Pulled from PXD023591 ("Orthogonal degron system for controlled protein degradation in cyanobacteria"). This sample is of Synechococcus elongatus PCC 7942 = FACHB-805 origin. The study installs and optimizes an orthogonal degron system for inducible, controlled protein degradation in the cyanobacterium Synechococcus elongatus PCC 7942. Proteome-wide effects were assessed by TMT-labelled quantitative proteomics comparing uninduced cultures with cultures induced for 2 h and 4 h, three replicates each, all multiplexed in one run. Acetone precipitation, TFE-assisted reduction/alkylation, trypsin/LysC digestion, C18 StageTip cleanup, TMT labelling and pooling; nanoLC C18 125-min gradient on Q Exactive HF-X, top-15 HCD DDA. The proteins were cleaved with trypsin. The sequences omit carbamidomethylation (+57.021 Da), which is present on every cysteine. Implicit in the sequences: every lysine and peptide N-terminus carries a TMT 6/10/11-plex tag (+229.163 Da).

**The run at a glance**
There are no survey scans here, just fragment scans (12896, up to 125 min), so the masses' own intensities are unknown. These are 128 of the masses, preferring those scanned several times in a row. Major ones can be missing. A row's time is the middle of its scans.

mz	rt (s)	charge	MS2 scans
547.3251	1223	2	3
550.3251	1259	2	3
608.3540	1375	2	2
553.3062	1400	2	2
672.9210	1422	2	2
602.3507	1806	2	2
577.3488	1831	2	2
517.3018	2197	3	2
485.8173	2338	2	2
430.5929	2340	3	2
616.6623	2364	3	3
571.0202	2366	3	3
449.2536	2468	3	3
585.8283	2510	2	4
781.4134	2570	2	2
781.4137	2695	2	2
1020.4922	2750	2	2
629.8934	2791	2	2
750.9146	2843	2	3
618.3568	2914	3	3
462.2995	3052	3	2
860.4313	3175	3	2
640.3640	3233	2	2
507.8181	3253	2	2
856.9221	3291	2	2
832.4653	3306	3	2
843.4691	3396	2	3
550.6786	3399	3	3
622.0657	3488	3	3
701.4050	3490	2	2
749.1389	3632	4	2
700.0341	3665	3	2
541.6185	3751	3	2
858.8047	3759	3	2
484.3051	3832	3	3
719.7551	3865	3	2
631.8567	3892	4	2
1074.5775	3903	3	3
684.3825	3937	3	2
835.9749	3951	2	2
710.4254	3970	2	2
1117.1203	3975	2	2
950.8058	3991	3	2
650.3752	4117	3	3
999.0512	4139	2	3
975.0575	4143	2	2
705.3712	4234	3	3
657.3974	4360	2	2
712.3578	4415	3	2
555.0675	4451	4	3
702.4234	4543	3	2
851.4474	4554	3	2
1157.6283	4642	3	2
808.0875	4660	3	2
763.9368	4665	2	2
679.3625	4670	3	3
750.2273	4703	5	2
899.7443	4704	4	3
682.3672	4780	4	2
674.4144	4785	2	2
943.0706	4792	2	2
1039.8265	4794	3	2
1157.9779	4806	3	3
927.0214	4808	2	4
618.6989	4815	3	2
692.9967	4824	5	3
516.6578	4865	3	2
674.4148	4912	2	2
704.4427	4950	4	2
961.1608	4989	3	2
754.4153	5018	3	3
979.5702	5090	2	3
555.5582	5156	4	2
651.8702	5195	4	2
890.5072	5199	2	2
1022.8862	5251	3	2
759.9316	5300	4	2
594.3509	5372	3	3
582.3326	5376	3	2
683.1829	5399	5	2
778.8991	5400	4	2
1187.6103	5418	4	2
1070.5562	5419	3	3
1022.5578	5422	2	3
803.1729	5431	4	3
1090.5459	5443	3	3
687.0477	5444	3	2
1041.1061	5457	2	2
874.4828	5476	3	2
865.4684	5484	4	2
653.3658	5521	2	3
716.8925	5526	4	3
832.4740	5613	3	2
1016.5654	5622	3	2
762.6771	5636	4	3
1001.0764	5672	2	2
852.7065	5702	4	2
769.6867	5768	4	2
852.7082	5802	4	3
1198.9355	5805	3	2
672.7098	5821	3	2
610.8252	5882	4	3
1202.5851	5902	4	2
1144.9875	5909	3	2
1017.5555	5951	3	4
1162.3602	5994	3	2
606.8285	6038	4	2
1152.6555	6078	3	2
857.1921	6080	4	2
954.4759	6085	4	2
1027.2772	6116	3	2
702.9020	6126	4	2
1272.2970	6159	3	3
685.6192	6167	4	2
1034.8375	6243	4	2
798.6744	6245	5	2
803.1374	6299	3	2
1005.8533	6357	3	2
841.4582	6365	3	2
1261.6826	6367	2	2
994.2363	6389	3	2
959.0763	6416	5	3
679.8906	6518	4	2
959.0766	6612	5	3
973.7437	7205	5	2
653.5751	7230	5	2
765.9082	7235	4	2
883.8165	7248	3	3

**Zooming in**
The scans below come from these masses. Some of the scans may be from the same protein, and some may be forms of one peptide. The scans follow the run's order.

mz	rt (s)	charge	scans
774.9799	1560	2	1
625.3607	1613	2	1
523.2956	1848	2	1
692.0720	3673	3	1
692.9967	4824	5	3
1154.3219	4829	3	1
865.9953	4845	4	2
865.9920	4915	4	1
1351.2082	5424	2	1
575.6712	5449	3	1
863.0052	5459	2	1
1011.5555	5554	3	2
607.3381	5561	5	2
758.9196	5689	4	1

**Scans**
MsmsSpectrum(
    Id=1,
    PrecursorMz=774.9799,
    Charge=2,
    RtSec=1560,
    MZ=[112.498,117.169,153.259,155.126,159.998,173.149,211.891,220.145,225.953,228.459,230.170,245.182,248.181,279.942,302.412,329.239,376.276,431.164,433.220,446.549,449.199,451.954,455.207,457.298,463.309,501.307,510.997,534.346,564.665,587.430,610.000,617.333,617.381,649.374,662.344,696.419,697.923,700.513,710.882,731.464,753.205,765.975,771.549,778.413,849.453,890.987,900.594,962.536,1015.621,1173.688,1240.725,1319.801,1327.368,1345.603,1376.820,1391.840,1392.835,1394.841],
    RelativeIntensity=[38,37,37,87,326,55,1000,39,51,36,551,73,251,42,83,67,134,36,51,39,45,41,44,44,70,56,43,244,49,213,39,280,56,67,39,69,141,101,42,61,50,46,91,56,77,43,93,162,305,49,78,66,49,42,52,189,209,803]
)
Possible sequences: {"KLAEDASK": "very high, 99%"}
Peak labels: 230.17: tag ion; 376.28: y1+; 463.31: y2+; 534.35: y3+; 587.43: b1+; 649.37: y4+; 700.51: b2+; 765.98: precursor-H2O++; 771.55: b3+; 778.41: y5+; 849.45: y6+; 900.59: b4+; 962.54: y7+; 1015.62: b5+; 1173.69: b7+

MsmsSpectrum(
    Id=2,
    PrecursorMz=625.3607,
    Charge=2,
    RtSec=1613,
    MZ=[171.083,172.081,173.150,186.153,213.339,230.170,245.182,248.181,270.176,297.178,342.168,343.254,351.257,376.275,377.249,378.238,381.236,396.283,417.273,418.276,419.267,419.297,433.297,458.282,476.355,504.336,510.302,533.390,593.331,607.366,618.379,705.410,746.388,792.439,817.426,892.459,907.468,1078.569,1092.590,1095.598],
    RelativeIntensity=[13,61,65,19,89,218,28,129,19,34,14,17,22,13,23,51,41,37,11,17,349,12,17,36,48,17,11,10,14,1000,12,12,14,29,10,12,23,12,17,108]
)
Possible sequences: {"LDSSNAGK": "high, 90%"}
Peak labels: 230.17: tag ion; 343.25: b1+; 376.28: y1+; 433.30: y2+; 458.28: b2+; 504.34: y3+; 618.38: y4+; 705.41: y5+; 746.39: b5+; 792.44: y6+; 817.43: b6+; 907.47: y7+

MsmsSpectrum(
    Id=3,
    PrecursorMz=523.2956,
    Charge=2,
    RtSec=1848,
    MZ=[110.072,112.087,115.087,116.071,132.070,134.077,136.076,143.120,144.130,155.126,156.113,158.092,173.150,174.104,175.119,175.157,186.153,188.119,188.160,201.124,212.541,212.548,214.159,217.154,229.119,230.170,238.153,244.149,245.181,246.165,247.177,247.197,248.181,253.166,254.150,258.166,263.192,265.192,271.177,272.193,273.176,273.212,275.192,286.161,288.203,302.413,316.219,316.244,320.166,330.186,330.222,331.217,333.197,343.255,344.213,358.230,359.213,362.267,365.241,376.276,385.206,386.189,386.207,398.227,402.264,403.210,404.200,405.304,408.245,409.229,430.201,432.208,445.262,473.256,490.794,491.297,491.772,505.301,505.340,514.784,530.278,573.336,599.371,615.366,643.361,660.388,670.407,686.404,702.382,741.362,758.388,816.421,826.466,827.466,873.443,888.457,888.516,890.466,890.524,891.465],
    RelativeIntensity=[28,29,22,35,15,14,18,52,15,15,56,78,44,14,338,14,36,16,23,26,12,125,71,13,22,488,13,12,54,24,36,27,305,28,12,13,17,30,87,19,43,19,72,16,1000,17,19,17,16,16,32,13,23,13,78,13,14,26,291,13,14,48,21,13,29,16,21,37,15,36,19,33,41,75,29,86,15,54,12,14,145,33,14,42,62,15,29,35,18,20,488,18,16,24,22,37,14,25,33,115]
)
Possible sequences: {"NEGIDLR": "very high, 99%"}
Peak labels: 112.09: R-NH3 immonium; 158.09: y1-NH3+; 175.12: y1+; 201.12: int(ID-CO); 229.12: int(ID); 230.17: tag ion; 271.18: y2-NH3+; 288.20: y2+; 316.22: a1+; 344.21: b1+; 386.21: y3-NH3+; 445.26: a2+; 473.26: b2+; 514.78: precursor-NH3++; 530.28: b3+; 573.34: y5+; 615.37: a4+; 643.36: b4+; 702.38: y6+; 741.36: b5-NH3+; 758.39: b5+

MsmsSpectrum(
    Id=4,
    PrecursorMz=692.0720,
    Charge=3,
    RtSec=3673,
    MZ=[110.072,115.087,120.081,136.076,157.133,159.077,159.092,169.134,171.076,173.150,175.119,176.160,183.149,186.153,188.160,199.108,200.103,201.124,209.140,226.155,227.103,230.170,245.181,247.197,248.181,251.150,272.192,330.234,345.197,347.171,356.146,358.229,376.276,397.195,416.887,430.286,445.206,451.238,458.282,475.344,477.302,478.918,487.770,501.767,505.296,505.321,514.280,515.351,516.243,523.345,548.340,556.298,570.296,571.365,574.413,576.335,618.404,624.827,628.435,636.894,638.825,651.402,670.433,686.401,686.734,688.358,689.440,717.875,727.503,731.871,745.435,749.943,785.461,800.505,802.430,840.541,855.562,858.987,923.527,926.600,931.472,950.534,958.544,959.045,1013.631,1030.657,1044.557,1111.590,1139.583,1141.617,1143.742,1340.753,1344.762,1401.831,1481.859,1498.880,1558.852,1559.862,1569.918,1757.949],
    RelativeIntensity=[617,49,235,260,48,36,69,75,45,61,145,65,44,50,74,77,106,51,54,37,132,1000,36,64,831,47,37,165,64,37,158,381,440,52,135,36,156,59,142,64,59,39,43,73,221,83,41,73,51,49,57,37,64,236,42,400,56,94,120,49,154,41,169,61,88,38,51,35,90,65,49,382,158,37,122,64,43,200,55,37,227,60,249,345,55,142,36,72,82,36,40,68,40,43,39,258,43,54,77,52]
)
Possible sequences: {"QFAPEEISAQVLRK": "very high, 99%"}
Peak labels: 120.08: F immonium; 230.17: tag ion; 330.23: a1+; 356.15: int(PEE); 358.23: b1+; 376.28: y1+; 445.21: int(FAPE); 477.30: a2+; 505.30: b2+; 515.35: y2-NH3+; 548.34: a3+; 576.34: b3+; 628.44: y3-NH3+; 636.89: y9++; 686.40: precursor-NH3+++; 686.73: precursor-NH3+++ M+1; 727.50: y4-NH3+; 749.94: y11++; 785.46: y12++; 802.43: b5+; 855.56: y5-NH3+; 926.60: y6-NH3+; 931.47: b6+; 1013.63: y7-NH3+; 1030.66: y7+; 1044.56: b7+; 1143.74: y8+; 1401.83: y10+; 1481.86: y11-NH3+; 1498.88: y11+; 1569.92: y12+

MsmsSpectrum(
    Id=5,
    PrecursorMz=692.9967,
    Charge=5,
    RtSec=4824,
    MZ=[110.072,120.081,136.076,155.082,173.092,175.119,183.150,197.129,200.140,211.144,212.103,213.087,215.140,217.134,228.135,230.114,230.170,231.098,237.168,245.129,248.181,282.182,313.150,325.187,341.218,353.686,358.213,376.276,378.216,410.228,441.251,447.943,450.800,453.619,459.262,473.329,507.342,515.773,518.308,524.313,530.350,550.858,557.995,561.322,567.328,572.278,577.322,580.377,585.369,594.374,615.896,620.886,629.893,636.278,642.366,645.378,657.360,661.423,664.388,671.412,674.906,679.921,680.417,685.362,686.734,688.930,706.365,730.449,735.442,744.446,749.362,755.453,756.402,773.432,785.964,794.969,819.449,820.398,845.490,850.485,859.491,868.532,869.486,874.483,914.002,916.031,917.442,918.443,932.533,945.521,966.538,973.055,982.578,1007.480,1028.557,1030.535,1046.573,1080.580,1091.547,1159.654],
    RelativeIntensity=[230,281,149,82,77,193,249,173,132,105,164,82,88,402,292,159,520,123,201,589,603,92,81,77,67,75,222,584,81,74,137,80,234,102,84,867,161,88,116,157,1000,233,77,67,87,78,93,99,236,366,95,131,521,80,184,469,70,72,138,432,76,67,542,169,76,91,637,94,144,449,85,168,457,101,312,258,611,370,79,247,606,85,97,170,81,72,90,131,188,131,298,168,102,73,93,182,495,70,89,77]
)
Possible sequences: {"AKIELSSATQTEINLPFITATQDGPK": "very high, 99%"}
Peak labels: 120.08: F immonium; 155.08: int(GP); 173.09: int(AT); 183.15: int(LP-CO); 197.13: int(IT-H2O); 200.14: int(IN-CO); 211.14: int(LP); 212.10: int(TQ-H2O); 213.09: int(TE-H2O); 215.14: int(IT); 217.13: int(PF-CO); 228.14: int(IN); 230.11: int(TQ); 230.17: tag ion; 231.10: int(TE); 237.17: y2++; 245.13: int(PF); 325.19: int(NLP); 341.22: int(INL); 358.21: int(LPF); 376.28: y1+; 378.22: y5-H2O++; 450.80: b4++; 459.26: int(PFIT); 473.33: y2+; 507.34: b5++; 530.35: y3+; 550.86: b6++; 585.37: b7-H2O++; 594.37: b7++; 620.89: b8-H2O++; 629.89: b8++; 645.38: y4+; 671.41: b9-H2O++; 680.42: b9++; 735.44: b10-H2O++; 744.45: b10++; 773.43: y5+; 785.96: b11-H2O++; 794.97: b11++; 850.49: b12-H2O++; 859.49: b12++; 874.48: y6+; 916.03: b13++; 945.52: y7+; 973.06: b14++; 1028.56: y8-H2O+; 1046.57: y8+; 1159.65: y9+

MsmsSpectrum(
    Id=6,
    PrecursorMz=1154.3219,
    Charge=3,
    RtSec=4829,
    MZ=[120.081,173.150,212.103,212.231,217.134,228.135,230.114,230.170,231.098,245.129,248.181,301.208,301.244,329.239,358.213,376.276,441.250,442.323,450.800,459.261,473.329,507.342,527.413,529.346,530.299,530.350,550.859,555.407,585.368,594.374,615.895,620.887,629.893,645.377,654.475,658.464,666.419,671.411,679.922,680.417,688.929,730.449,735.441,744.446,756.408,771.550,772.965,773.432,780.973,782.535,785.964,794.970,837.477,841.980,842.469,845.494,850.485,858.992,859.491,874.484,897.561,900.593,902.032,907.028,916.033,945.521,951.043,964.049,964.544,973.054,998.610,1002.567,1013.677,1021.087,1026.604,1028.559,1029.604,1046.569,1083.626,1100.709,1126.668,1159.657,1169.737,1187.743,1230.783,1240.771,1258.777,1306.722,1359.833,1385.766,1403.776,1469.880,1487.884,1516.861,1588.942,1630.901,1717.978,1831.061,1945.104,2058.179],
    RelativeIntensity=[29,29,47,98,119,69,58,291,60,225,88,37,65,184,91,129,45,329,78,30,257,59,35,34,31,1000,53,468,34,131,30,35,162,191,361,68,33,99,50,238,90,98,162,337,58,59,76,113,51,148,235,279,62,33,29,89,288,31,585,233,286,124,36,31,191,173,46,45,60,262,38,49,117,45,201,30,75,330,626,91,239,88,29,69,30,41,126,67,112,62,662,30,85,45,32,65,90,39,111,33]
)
Same neutral mass as scan 5, at another charge and at about the same time. Shared peaks include scan 5's y2+, y3+, y4+, y5+, y6+, y7+, y8+ and y9+.
Possible sequences: {"AKIELSSATQTEINLPFITATQDGPK": "very high, 99%"}
Peak labels: 120.08: F immonium; 212.10: int(TQ-H2O); 217.13: int(PF-CO); 228.14: int(IN); 230.11: int(TQ); 230.17: tag ion; 231.10: int(TE); 245.13: int(PF); 301.21: b1+; 358.21: int(LPF); 376.28: y1+; 450.80: b4++; 459.26: int(PFIT); 473.33: y2+; 507.34: b5++; 530.30: int(PFITA); 530.35: y3+; 550.86: b6++; 585.37: b7-H2O++; 594.37: b7++; 620.89: b8-H2O++; 629.89: b8++; 645.38: y4+; 658.46: b2+; 671.41: b9-H2O++; 680.42: b9++; 735.44: b10-H2O++; 744.45: b10++; 756.41: y5-NH3+; 771.55: b3+; 773.43: y5+; 785.96: b11-H2O++; 794.97: b11++; 850.49: b12-H2O++; 859.49: b12++; 874.48: y6+; 900.59: b4+; 907.03: b13-H2O++; 916.03: b13++; 945.52: y7+; 964.05: b14-H2O++; 964.54: b14-NH3++; 973.05: b14++; 1013.68: b5+; 1021.09: b15-NH3++; 1028.56: y8-H2O+; 1029.60: b15++; 1046.57: y8+; 1100.71: b6+; 1159.66: y9+; 1169.74: b7-H2O+; 1187.74: b7+; 1230.78: a8+; 1240.77: b8-H2O+; 1258.78: b8+; 1306.72: y10+; 1359.83: b9+; 1385.77: y11-H2O+; 1403.78: y11+; 1469.88: b10-H2O+; 1487.88: b10+; 1516.86: y12+; 1588.94: b11+; 1630.90: y13+; 1717.98: b12+; 1831.06: b13+; 1945.10: b14+; 2058.18: b15+

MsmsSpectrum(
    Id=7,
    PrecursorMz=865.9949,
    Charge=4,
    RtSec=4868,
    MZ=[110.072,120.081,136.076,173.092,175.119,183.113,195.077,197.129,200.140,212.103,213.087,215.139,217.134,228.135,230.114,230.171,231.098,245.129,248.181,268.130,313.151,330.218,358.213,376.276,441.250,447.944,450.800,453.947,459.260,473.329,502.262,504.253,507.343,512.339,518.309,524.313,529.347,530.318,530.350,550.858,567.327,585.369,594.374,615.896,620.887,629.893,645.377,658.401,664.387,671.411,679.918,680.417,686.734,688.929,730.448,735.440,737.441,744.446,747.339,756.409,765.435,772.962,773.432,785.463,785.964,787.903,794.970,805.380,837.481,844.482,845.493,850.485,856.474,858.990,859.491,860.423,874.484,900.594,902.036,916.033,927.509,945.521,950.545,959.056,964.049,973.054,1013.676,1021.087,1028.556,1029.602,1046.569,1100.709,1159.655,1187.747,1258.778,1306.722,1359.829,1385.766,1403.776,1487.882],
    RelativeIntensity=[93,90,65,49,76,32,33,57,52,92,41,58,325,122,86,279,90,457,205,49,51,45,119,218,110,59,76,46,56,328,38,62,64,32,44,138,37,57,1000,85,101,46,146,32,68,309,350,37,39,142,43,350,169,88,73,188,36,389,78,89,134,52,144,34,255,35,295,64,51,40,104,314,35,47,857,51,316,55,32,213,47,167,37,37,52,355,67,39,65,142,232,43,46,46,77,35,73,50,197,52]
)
The same neutral mass as scan 5, in a different charge state. Shared peaks include scan 5's y2+, y3+, y4+, y5+, y6+, y7+, y8+ and y9+.
Possible sequences: {"AKIELSSATQTEINLPFITATQDGPK": "very high, 98%"}
Peak labels: 120.08: F immonium; 173.09: int(AT); 197.13: int(IT-H2O); 200.14: int(IN-CO); 212.10: int(TQ-H2O); 213.09: int(TE-H2O); 215.14: int(IT); 217.13: int(PF-CO); 228.14: int(IN); 230.11: int(TQ); 230.17: tag ion; 231.10: int(TE); 245.13: int(PF); 358.21: int(LPF); 376.28: y1+; 450.80: b4++; 459.26: int(PFIT); 473.33: y2+; 507.34: b5++; 512.34: y3-H2O+; 530.35: y3+; 550.86: b6++; 585.37: b7-H2O++; 594.37: b7++; 620.89: b8-H2O++; 629.89: b8++; 645.38: y4+; 671.41: b9-H2O++; 680.42: b9++; 735.44: b10-H2O++; 744.45: b10++; 756.41: y5-NH3+; 773.43: y5+; 785.96: b11-H2O++; 794.97: b11++; 850.49: b12-H2O++; 856.47: y6-H2O+; 859.49: b12++; 874.48: y6+; 900.59: b4+; 916.03: b13++; 927.51: y7-H2O+; 945.52: y7+; 964.05: b14-H2O++; 973.05: b14++; 1013.68: b5+; 1021.09: b15-NH3++; 1028.56: y8-H2O+; 1029.60: b15++; 1046.57: y8+; 1100.71: b6+; 1159.66: y9+; 1187.75: b7+; 1258.78: b8+; 1306.72: y10+; 1359.83: b9+; 1385.77: y11-H2O+; 1403.78: y11+; 1487.88: b10+

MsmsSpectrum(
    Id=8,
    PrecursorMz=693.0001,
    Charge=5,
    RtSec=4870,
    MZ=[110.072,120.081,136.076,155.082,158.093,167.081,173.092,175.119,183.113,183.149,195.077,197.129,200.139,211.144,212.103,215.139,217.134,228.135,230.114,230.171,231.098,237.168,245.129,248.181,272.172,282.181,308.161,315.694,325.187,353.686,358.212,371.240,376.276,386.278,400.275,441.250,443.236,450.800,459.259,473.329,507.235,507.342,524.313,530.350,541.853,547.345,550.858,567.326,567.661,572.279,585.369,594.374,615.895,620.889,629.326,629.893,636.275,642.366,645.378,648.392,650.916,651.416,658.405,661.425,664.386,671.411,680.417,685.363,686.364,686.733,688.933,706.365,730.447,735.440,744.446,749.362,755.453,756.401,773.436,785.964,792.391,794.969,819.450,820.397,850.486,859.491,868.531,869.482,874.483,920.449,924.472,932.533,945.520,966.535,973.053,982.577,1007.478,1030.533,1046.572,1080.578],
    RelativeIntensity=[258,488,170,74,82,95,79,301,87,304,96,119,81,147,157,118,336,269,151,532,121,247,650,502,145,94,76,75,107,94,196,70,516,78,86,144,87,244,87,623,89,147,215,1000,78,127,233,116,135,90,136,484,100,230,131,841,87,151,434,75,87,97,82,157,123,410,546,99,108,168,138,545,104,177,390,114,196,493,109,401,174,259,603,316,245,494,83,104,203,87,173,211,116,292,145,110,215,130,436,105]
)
Same neutral mass as scan 7, at another charge and at about the same time. The peaks in common include scan 7's y1+, y2+, y3+, y4+, y5+, y6+, y7+ and y8+.
Possible sequences: {"AKIELSSATQTEINLPFITATQDGPK": "very high, 99%"}
Peak labels: 120.08: F immonium; 155.08: int(GP); 173.09: int(AT); 183.15: int(LP-CO); 197.13: int(IT-H2O); 200.14: int(IN-CO); 211.14: int(LP); 212.10: int(TQ-H2O); 215.14: int(IT); 217.13: int(PF-CO); 228.14: int(IN); 230.11: int(TQ); 230.17: tag ion; 231.10: int(TE); 237.17: y2++; 245.13: int(PF); 325.19: int(NLP); 358.21: int(LPF); 376.28: y1+; 386.28: b3++; 450.80: b4++; 459.26: int(PFIT); 473.33: y2+; 507.34: b5++; 530.35: y3+; 541.85: b6-H2O++; 550.86: b6++; 585.37: b7-H2O++; 594.37: b7++; 620.89: b8-H2O++; 629.89: b8++; 645.38: y4+; 671.41: b9-H2O++; 680.42: b9++; 735.44: b10-H2O++; 744.45: b10++; 773.44: y5+; 785.96: b11-H2O++; 794.97: b11++; 850.49: b12-H2O++; 859.49: b12++; 874.48: y6+; 945.52: y7+; 973.05: b14++; 1046.57: y8+
Probable co-eluting peptide: M[Oxidation]TVELINPIAIEQGM[Oxidation]R, charge 3, m/z 692.71; its peaks: 175.12: y1+; 507.24: y4+; 636.28: y5+; 706.37: b4+; 749.36: y6+; 819.45: b5+; 820.40: y7+; 932.53: b6+; 1030.53: y9+

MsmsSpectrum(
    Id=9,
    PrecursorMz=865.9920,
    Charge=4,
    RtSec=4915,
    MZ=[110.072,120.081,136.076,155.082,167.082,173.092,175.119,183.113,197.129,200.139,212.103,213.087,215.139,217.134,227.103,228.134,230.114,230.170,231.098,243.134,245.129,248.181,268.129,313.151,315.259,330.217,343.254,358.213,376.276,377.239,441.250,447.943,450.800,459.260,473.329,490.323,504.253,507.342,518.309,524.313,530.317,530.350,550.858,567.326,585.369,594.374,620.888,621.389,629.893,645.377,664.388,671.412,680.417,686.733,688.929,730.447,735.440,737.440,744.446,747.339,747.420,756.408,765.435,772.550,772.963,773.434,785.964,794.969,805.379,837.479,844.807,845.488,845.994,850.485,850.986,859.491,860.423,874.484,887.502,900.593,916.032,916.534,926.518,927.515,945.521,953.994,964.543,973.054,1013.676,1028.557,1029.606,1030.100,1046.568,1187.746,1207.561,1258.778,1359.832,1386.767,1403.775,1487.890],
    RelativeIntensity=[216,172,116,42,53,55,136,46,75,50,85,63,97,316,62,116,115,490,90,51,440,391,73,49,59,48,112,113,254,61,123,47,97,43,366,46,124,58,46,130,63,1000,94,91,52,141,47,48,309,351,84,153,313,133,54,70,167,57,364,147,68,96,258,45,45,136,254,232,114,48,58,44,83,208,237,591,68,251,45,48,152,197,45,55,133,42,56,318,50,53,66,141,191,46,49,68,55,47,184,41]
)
The same neutral mass as scan 6, at another charge. The peaks in common include scan 6's y2+, y3+, y4+, y5+, y6+, y7+, y8+ and y11+.
Possible sequences: {"AKIELSSATQTEINLPFITATQDGPK": "very high, 99%"}
Peak labels: 120.08: F immonium; 155.08: int(GP); 173.09: int(AT); 197.13: int(IT-H2O); 200.14: int(IN-CO); 212.10: int(TQ-H2O); 213.09: int(TE-H2O); 215.14: int(IT); 217.13: int(PF-CO); 228.13: int(IN); 230.11: int(TQ); 230.17: tag ion; 231.10: int(TE); 243.13: int(IE); 245.13: int(PF); 358.21: int(LPF); 376.28: y1+; 450.80: b4++; 459.26: int(PFIT); 473.33: y2+; 507.34: b5++; 530.35: y3+; 550.86: b6++; 585.37: b7-H2O++; 594.37: b7++; 620.89: b8-H2O++; 621.39: b8-H2O++ M+1; 629.89: b8++; 645.38: y4+; 671.41: b9-H2O++; 680.42: b9++; 735.44: b10-H2O++; 744.45: b10++; 756.41: y5-NH3+; 773.43: y5+; 785.96: b11-H2O++; 794.97: b11++; 850.49: b12-H2O++; 850.99: b12-H2O++ M+1; 859.49: b12++; 874.48: y6+; 900.59: b4+; 916.03: b13++; 916.53: b13++ M+1; 927.52: y7-H2O+; 945.52: y7+; 964.54: b14-NH3++; 973.05: b14++; 1013.68: b5+; 1028.56: y8-H2O+; 1029.61: b15++; 1030.10: b15++ M+1; 1046.57: y8+; 1187.75: b7+; 1258.78: b8+; 1359.83: b9+; 1403.78: y11+; 1487.89: b10+

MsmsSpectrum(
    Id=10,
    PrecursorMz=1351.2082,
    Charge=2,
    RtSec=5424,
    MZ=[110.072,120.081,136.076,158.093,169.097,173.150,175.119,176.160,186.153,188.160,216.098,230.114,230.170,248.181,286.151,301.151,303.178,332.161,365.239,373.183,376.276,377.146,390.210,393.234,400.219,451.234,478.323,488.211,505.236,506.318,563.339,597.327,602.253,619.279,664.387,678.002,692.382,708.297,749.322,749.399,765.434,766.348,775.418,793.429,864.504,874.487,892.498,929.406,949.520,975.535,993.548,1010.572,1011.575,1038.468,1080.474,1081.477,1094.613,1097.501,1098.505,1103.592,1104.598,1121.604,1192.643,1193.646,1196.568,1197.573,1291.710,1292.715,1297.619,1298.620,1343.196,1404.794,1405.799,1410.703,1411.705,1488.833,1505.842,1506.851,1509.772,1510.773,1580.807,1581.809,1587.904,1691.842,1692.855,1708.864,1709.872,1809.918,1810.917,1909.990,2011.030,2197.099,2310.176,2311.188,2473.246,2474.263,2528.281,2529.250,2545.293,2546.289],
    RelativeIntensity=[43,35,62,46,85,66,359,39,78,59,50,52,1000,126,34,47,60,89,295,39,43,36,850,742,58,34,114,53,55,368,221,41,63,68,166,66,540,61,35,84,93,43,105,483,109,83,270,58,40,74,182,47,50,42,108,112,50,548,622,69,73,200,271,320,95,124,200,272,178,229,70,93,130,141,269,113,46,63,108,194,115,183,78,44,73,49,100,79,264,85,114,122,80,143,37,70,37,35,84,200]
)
Possible sequences: {"YLGETVTQAVITVPAYFNDSQR": "very high, 99%"}
Peak labels: 120.08: F immonium; 136.08: Y immonium; 158.09: y1-NH3+; 169.10: int(PA); 175.12: y1+; 216.10: int(SQ); 230.11: int(TQ); 230.17: tag ion; 286.15: y2-NH3+; 301.15: int(TQA); 303.18: y2+; 332.16: int(PAY); 365.24: a1+; 373.18: y3-NH3+; 377.15: int(FND); 390.21: y3+; 393.23: b1+; 400.22: int(VTQA); 478.32: a2+; 488.21: y4-NH3+; 505.24: y4+; 506.32: b2+; 563.34: b3+; 602.25: y5-NH3+; 619.28: y5+; 664.39: a4+; 692.38: b4+; 708.30: int(PAYFND); 749.32: y6-NH3+; 765.43: a5+; 766.35: y6+; 775.42: b5-H2O+; 793.43: b5+; 864.50: a6+; 874.49: b6-H2O+; 892.50: b6+; 929.41: y7+; 975.54: b7-H2O+; 993.55: b7+; 1080.47: y9-NH3+; 1081.48: y9-NH3+ M+1; 1097.50: y9+; 1098.51: y9+ M+1; 1103.59: b8-H2O+; 1104.60: b8-H2O+ M+1; 1121.60: b8+; 1192.64: b9+; 1193.65: b9+ M+1; 1196.57: y10+; 1197.57: y10+ M+1; 1291.71: b10+; 1292.72: b10+ M+1; 1297.62: y11+; 1298.62: y11+ M+1; 1404.79: b11+; 1405.80: b11+ M+1; 1410.70: y12+; 1505.84: b12+; 1506.85: b12+ M+1; 1509.77: y13+; 1510.77: y13+ M+1; 1580.81: y14+; 1581.81: y14+ M+1; 1691.84: y15-NH3+; 1692.86: y15-NH3+ M+1; 1708.86: y15+; 1809.92: y16+

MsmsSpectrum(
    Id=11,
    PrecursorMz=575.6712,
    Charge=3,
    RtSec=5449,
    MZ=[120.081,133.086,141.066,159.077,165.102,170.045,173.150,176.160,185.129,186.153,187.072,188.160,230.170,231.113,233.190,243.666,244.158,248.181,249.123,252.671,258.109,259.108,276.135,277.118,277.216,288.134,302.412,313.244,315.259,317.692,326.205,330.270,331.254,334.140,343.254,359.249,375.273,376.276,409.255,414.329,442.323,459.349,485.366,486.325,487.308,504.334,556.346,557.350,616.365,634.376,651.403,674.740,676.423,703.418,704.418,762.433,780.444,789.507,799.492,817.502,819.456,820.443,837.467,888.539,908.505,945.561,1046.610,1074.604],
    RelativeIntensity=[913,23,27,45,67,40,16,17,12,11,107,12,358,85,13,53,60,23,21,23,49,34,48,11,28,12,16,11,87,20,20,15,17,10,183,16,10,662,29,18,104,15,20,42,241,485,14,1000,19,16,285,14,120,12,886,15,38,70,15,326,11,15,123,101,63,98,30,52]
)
Possible sequences: {"IVDFLAGEFQK": "very high, 99%"}
Peak labels: 120.08: F immonium; 159.08: int(GE-CO); 185.13: int(LA); 187.07: int(GE); 230.17: tag ion; 244.16: y2-NH3++; 249.12: int(EF-CO); 252.67: y2++; 258.11: int(AGE); 259.11: int(EF-H2O); 276.14: int(FQ); 277.12: int(EF); 315.26: a1+; 317.69: y3-NH3++; 326.21: y3++; 334.14: int(GEF); 343.25: b1+; 359.25: y1-NH3+; 376.28: y1+; 414.33: a2+; 442.32: b2+; 486.33: y2-H2O+; 487.31: y2-NH3+; 504.33: y2+; 557.35: b3+; 634.38: y3-NH3+; 651.40: y3+; 676.42: a4+; 704.42: b4+; 762.43: y4-H2O+; 780.44: y4+; 789.51: a5+; 799.49: b5-H2O+; 817.50: b5+; 819.46: y5-H2O+; 820.44: y5-NH3+; 837.47: y5+; 888.54: b6+; 908.51: y6+; 945.56: b7+; 1046.61: a8+; 1074.60: b8+

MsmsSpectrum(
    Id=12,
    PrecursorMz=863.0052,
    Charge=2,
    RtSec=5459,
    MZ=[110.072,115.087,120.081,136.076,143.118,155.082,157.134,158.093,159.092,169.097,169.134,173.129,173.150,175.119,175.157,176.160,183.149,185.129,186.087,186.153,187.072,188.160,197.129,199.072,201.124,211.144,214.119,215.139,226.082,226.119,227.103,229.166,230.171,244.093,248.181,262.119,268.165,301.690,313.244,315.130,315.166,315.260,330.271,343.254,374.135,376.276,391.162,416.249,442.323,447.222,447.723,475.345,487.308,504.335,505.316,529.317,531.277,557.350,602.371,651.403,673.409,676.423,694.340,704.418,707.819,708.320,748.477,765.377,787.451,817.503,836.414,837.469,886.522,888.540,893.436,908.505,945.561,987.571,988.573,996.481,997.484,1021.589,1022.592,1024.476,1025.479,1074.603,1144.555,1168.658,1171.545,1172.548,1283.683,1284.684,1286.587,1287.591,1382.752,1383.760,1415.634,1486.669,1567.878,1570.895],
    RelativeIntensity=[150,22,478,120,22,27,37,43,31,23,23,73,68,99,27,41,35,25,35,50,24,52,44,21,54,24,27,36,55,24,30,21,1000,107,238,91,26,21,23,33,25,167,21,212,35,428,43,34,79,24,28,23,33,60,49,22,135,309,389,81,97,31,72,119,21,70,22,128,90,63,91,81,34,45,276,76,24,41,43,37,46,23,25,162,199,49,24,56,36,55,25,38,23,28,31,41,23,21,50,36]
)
The same neutral mass as scan 11, in a different charge state and at about the same time. Shared peaks include that scan's b6+, b7+, b8+, y1+, y2+, y3+, y5+ and y6+.
Possible sequences: {"IVDFLAGEFQK": "very high, 99%"}
Peak labels: 120.08: F immonium; 230.17: tag ion; 315.26: a1+; 343.25: b1+; 376.28: y1+; 442.32: b2+; 447.22: int(DFLA); 487.31: y2-NH3+; 504.34: y2+; 557.35: b3+; 651.40: y3+; 676.42: a4+; 704.42: b4+; 817.50: b5+; 837.47: y5+; 888.54: b6+; 908.51: y6+; 945.56: b7+; 1021.59: y7+; 1022.59: y7+ M+1; 1074.60: b8+; 1168.66: y8+; 1283.68: y9+; 1284.68: y9+ M+1; 1382.75: y10+; 1383.76: y10+ M+1
Probable co-eluting peptide: WDYAAGMFNEAITVNAPEK, charge 3, m/z 862.44; its peaks: 505.32: y2+; 531.28: b2+; 602.37: y3+; 673.41: y4+; 694.34: b3+; 765.38: b4+; 787.45: y5+; 836.41: b5+; 886.52: y6+; 893.44: b6+; 987.57: y7+; 1024.48: b7+; 1171.55: b8+

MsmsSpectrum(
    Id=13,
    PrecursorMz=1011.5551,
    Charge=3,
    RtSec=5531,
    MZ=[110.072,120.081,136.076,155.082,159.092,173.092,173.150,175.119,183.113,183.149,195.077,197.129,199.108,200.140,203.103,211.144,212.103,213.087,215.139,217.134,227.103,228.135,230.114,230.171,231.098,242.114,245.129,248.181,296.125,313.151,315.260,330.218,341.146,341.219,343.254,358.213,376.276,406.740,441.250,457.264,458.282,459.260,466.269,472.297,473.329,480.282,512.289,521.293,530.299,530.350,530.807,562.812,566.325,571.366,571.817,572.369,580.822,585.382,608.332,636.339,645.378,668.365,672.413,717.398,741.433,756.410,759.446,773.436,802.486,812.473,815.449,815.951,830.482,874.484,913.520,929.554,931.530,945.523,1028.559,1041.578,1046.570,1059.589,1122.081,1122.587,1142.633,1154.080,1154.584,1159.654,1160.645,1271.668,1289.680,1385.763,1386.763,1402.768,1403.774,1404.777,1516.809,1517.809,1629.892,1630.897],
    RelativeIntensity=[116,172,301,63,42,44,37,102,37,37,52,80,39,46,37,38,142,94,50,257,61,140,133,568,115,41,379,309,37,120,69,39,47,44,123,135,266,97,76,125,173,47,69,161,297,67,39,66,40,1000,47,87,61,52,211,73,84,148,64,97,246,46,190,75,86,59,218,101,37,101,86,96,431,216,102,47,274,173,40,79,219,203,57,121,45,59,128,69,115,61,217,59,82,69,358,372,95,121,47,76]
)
Against scan 9, the neutral mass is about 428.30 Da lighter. Recurring here: scan 9's y2+, y3+, y4+, y5+, y6+, y7+, y8+ and y11+. Shifted by that mass: that scan's b4+ to 472.30 (b2+ here), b5+ to 585.38 (b3+ here), b7+ to 759.45 (b5+ here), b8+ to 830.48 (b6+ here), b9+ to 931.53 (b7+ here).
Possible sequences: {"IELSSATQTEINLPFITATQDGPK": "very high, 99%"}
Peak labels: 120.08: F immonium; 155.08: int(GP); 173.09: int(AT); 183.15: int(LP-CO); 197.13: int(IT-H2O); 200.14: int(IN-CO); 203.10: int(TE-CO); 211.14: int(LP); 212.10: int(TQ-H2O); 213.09: int(TE-H2O); 215.14: int(IT); 217.13: int(PF-CO); 228.14: int(IN); 230.11: int(TQ); 230.17: tag ion; 231.10: int(TE); 245.13: int(PF); 315.26: a1+; 341.22: int(INL); 343.25: b1+; 358.21: int(LPF); 376.28: y1+; 459.26: int(PFIT); 472.30: b2+; 473.33: y2+; 530.30: int(PFITA); 530.35: y3+; 571.82: y9-NH3++; 585.38: b3+; 645.38: y4+; 672.41: b4+; 741.43: b5-H2O+; 756.41: y5-NH3+; 759.45: b5+; 773.44: y5+; 802.49: a6+; 812.47: b6-H2O+; 815.95: y13++; 830.48: b6+; 874.48: y6+; 913.52: b7-H2O+; 931.53: b7+; 945.52: y7+; 1028.56: y8-H2O+; 1041.58: b8-H2O+; 1046.57: y8+; 1059.59: b8+; 1142.63: b9-H2O+; 1159.65: y9+; 1160.65: b9+; 1271.67: b10-H2O+; 1289.68: b10+; 1402.77: b11+; 1403.77: y11+; 1404.78: y11+ M+1; 1516.81: b12+; 1517.81: b12+ M+1; 1629.89: b13+; 1630.90: y13+

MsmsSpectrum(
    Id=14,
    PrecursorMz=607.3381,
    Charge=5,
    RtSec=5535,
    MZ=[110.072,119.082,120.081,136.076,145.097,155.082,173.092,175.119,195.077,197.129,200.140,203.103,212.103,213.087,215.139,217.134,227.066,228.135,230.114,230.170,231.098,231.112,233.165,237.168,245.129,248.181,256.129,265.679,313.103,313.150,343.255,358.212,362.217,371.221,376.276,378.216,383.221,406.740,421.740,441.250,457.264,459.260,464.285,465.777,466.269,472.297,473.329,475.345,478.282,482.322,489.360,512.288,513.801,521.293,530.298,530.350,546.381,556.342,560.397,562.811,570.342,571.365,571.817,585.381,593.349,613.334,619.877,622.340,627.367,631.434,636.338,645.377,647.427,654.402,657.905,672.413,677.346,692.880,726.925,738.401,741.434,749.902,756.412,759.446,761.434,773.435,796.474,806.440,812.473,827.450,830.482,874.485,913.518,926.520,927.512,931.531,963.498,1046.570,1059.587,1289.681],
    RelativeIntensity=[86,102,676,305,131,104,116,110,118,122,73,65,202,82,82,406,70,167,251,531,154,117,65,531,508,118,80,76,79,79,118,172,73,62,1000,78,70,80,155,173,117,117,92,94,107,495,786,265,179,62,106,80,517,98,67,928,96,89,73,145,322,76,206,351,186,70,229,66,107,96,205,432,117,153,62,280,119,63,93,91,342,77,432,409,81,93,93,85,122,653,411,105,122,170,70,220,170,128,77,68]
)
The same neutral mass as scan 13, in a different charge state and at about the same time. The peaks in common include scan 13's b10+, y1+, y2+, y3+, y4+, y5+, y6+ and y8+.
Possible sequences: {"IELSSATQTEINLPFITATQDGPK": "very high, 99%"}
Peak labels: 120.08: F immonium; 145.10: int(AT-CO); 155.08: int(GP); 173.09: int(AT); 197.13: int(IT-H2O); 200.14: int(IN-CO); 203.10: int(TE-CO); 212.10: int(TQ-H2O); 213.09: int(TE-H2O); 215.14: int(IT); 217.13: int(PF-CO); 228.14: int(IN); 230.11: int(TQ); 230.17: tag ion; 231.10: int(TE); 237.17: y2++; 245.13: int(PF); 265.68: y3++; 343.26: b1+; 358.21: int(LPF); 376.28: y1+; 378.22: y5-H2O++; 459.26: int(PFIT); 472.30: b2+; 473.33: y2+; 530.30: int(PFITA); 530.35: y3+; 571.82: y9-NH3++; 585.38: b3+; 627.37: y4-H2O+; 645.38: y4+; 654.40: b4-H2O+; 672.41: b4+; 741.43: b5-H2O+; 756.41: y5-NH3+; 759.45: b5+; 773.44: y5+; 812.47: b6-H2O+; 830.48: b6+; 874.49: y6+; 913.52: b7-H2O+; 927.51: y7-H2O+; 931.53: b7+; 1046.57: y8+; 1059.59: b8+; 1289.68: b10+

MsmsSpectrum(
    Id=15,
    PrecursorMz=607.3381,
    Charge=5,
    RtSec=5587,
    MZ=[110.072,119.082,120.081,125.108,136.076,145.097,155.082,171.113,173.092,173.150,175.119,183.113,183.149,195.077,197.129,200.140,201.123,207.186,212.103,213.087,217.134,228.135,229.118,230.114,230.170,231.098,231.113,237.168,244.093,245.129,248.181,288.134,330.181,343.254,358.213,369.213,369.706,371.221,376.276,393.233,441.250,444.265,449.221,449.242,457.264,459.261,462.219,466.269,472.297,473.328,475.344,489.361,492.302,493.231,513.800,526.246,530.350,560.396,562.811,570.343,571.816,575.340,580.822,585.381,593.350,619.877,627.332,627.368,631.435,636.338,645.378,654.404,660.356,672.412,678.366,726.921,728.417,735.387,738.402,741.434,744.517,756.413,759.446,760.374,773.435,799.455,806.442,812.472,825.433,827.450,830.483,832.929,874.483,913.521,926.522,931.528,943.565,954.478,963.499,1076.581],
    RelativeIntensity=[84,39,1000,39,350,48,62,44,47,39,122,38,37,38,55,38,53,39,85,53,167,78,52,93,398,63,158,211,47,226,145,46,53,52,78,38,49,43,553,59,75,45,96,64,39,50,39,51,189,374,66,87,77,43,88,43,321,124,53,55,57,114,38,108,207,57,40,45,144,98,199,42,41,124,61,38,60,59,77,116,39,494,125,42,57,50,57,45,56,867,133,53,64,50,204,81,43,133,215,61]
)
Same precursor as scan 14. The peaks in common include scan 14's b7+, y1+, y2+, y2++, y3+, y4+, y5+ and y6+.
Possible sequences: {"IELSSATQTEINLPFITATQDGPK": "very high, 99%"}
Peak labels: 120.08: F immonium; 230.17: tag ion; 237.17: y2++; 343.25: b1+; 358.21: int(LPF); 376.28: y1+; 459.26: int(PFIT); 472.30: b2+; 473.33: y2+; 530.35: y3+; 571.82: y9-NH3++; 585.38: b3+; 627.37: y4-H2O+; 645.38: y4+; 654.40: b4-H2O+; 672.41: b4+; 741.43: b5-H2O+; 756.41: y5-NH3+; 759.45: b5+; 773.44: y5+; 812.47: b6-H2O+; 830.48: b6+; 874.48: y6+; 913.52: b7-H2O+; 931.53: b7+

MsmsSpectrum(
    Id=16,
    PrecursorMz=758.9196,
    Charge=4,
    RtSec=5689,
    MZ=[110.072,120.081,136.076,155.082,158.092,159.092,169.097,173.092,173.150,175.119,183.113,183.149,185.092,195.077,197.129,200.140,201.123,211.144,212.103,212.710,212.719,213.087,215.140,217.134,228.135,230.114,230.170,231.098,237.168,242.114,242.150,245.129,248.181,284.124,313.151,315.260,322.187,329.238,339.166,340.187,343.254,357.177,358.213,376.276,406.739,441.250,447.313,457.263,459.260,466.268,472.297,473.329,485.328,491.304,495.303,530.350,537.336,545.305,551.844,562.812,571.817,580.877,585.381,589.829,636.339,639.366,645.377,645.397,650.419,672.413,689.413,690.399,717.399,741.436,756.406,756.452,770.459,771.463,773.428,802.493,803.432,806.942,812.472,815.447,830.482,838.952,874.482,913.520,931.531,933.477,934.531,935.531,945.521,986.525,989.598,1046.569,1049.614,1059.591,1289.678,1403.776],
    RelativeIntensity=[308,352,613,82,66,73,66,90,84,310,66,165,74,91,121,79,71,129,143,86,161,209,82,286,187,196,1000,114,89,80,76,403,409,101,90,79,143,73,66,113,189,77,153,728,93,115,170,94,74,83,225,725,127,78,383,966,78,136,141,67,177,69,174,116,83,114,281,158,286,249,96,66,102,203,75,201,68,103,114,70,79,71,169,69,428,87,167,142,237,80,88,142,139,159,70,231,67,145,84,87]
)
Same neutral mass as scan 14, at another charge, but 3 min later. Recurring here: scan 14's y1+, y2+, y2++, y3+, y4+, y5+, y6+ and y8+.
Possible sequences: {"IELSSATQTEINLPFITATQDGPK": "very high, 99%"}
Peak labels: 120.08: F immonium; 230.17: tag ion; 237.17: y2++; 315.26: a1+; 339.17: int(EIN-H2O); 343.25: b1+; 357.18: int(EIN); 358.21: int(LPF); 376.28: y1+; 459.26: int(PFIT); 472.30: b2+; 473.33: y2+; 530.35: y3+; 571.82: y9-NH3++; 585.38: b3+; 645.38: y4+; 672.41: b4+; 741.44: b5-H2O+; 756.41: y5-NH3+; 773.43: y5+; 802.49: a6+; 806.94: y13-H2O++; 812.47: b6-H2O+; 830.48: b6+; 874.48: y6+; 913.52: b7-H2O+; 931.53: b7+; 945.52: y7+; 1046.57: y8+; 1059.59: b8+; 1289.68: b10+; 1403.78: y11+

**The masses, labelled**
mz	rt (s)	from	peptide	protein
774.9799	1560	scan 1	KLAEDASK	dnaK2
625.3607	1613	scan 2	LDSSNAGK	dnaK2
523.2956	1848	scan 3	NEGIDLR	dnaK2
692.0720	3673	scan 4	QFAPEEISAQVLRK	dnaK2
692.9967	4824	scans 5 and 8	AKIELSSATQTEINLPFITATQDGPK	dnaK2
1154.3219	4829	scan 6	AKIELSSATQTEINLPFITATQDGPK	dnaK2
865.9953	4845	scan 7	AKIELSSATQTEINLPFITATQDGPK	dnaK2
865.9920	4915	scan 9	AKIELSSATQTEINLPFITATQDGPK	dnaK2
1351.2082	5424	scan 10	YLGETVTQAVITVPAYFNDSQR	dnaK2
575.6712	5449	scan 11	IVDFLAGEFQK	dnaK2
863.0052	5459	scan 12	IVDFLAGEFQK	dnaK2
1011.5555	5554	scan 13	IELSSATQTEINLPFITATQDGPK	dnaK2
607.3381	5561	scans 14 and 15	IELSSATQTEINLPFITATQDGPK	dnaK2
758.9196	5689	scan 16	IELSSATQTEINLPFITATQDGPK	dnaK2

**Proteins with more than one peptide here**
- Scans 1, 2, 3, 4, 5, 6, 7, 8, 9, 10, 11, 12, 13, 14, 15 and 16: 8 peptides of Chaperone protein dnaK2 (dnaK2, P50021). These scans cover residues 100-150, 230-247 and 263-288 of its 634 residues.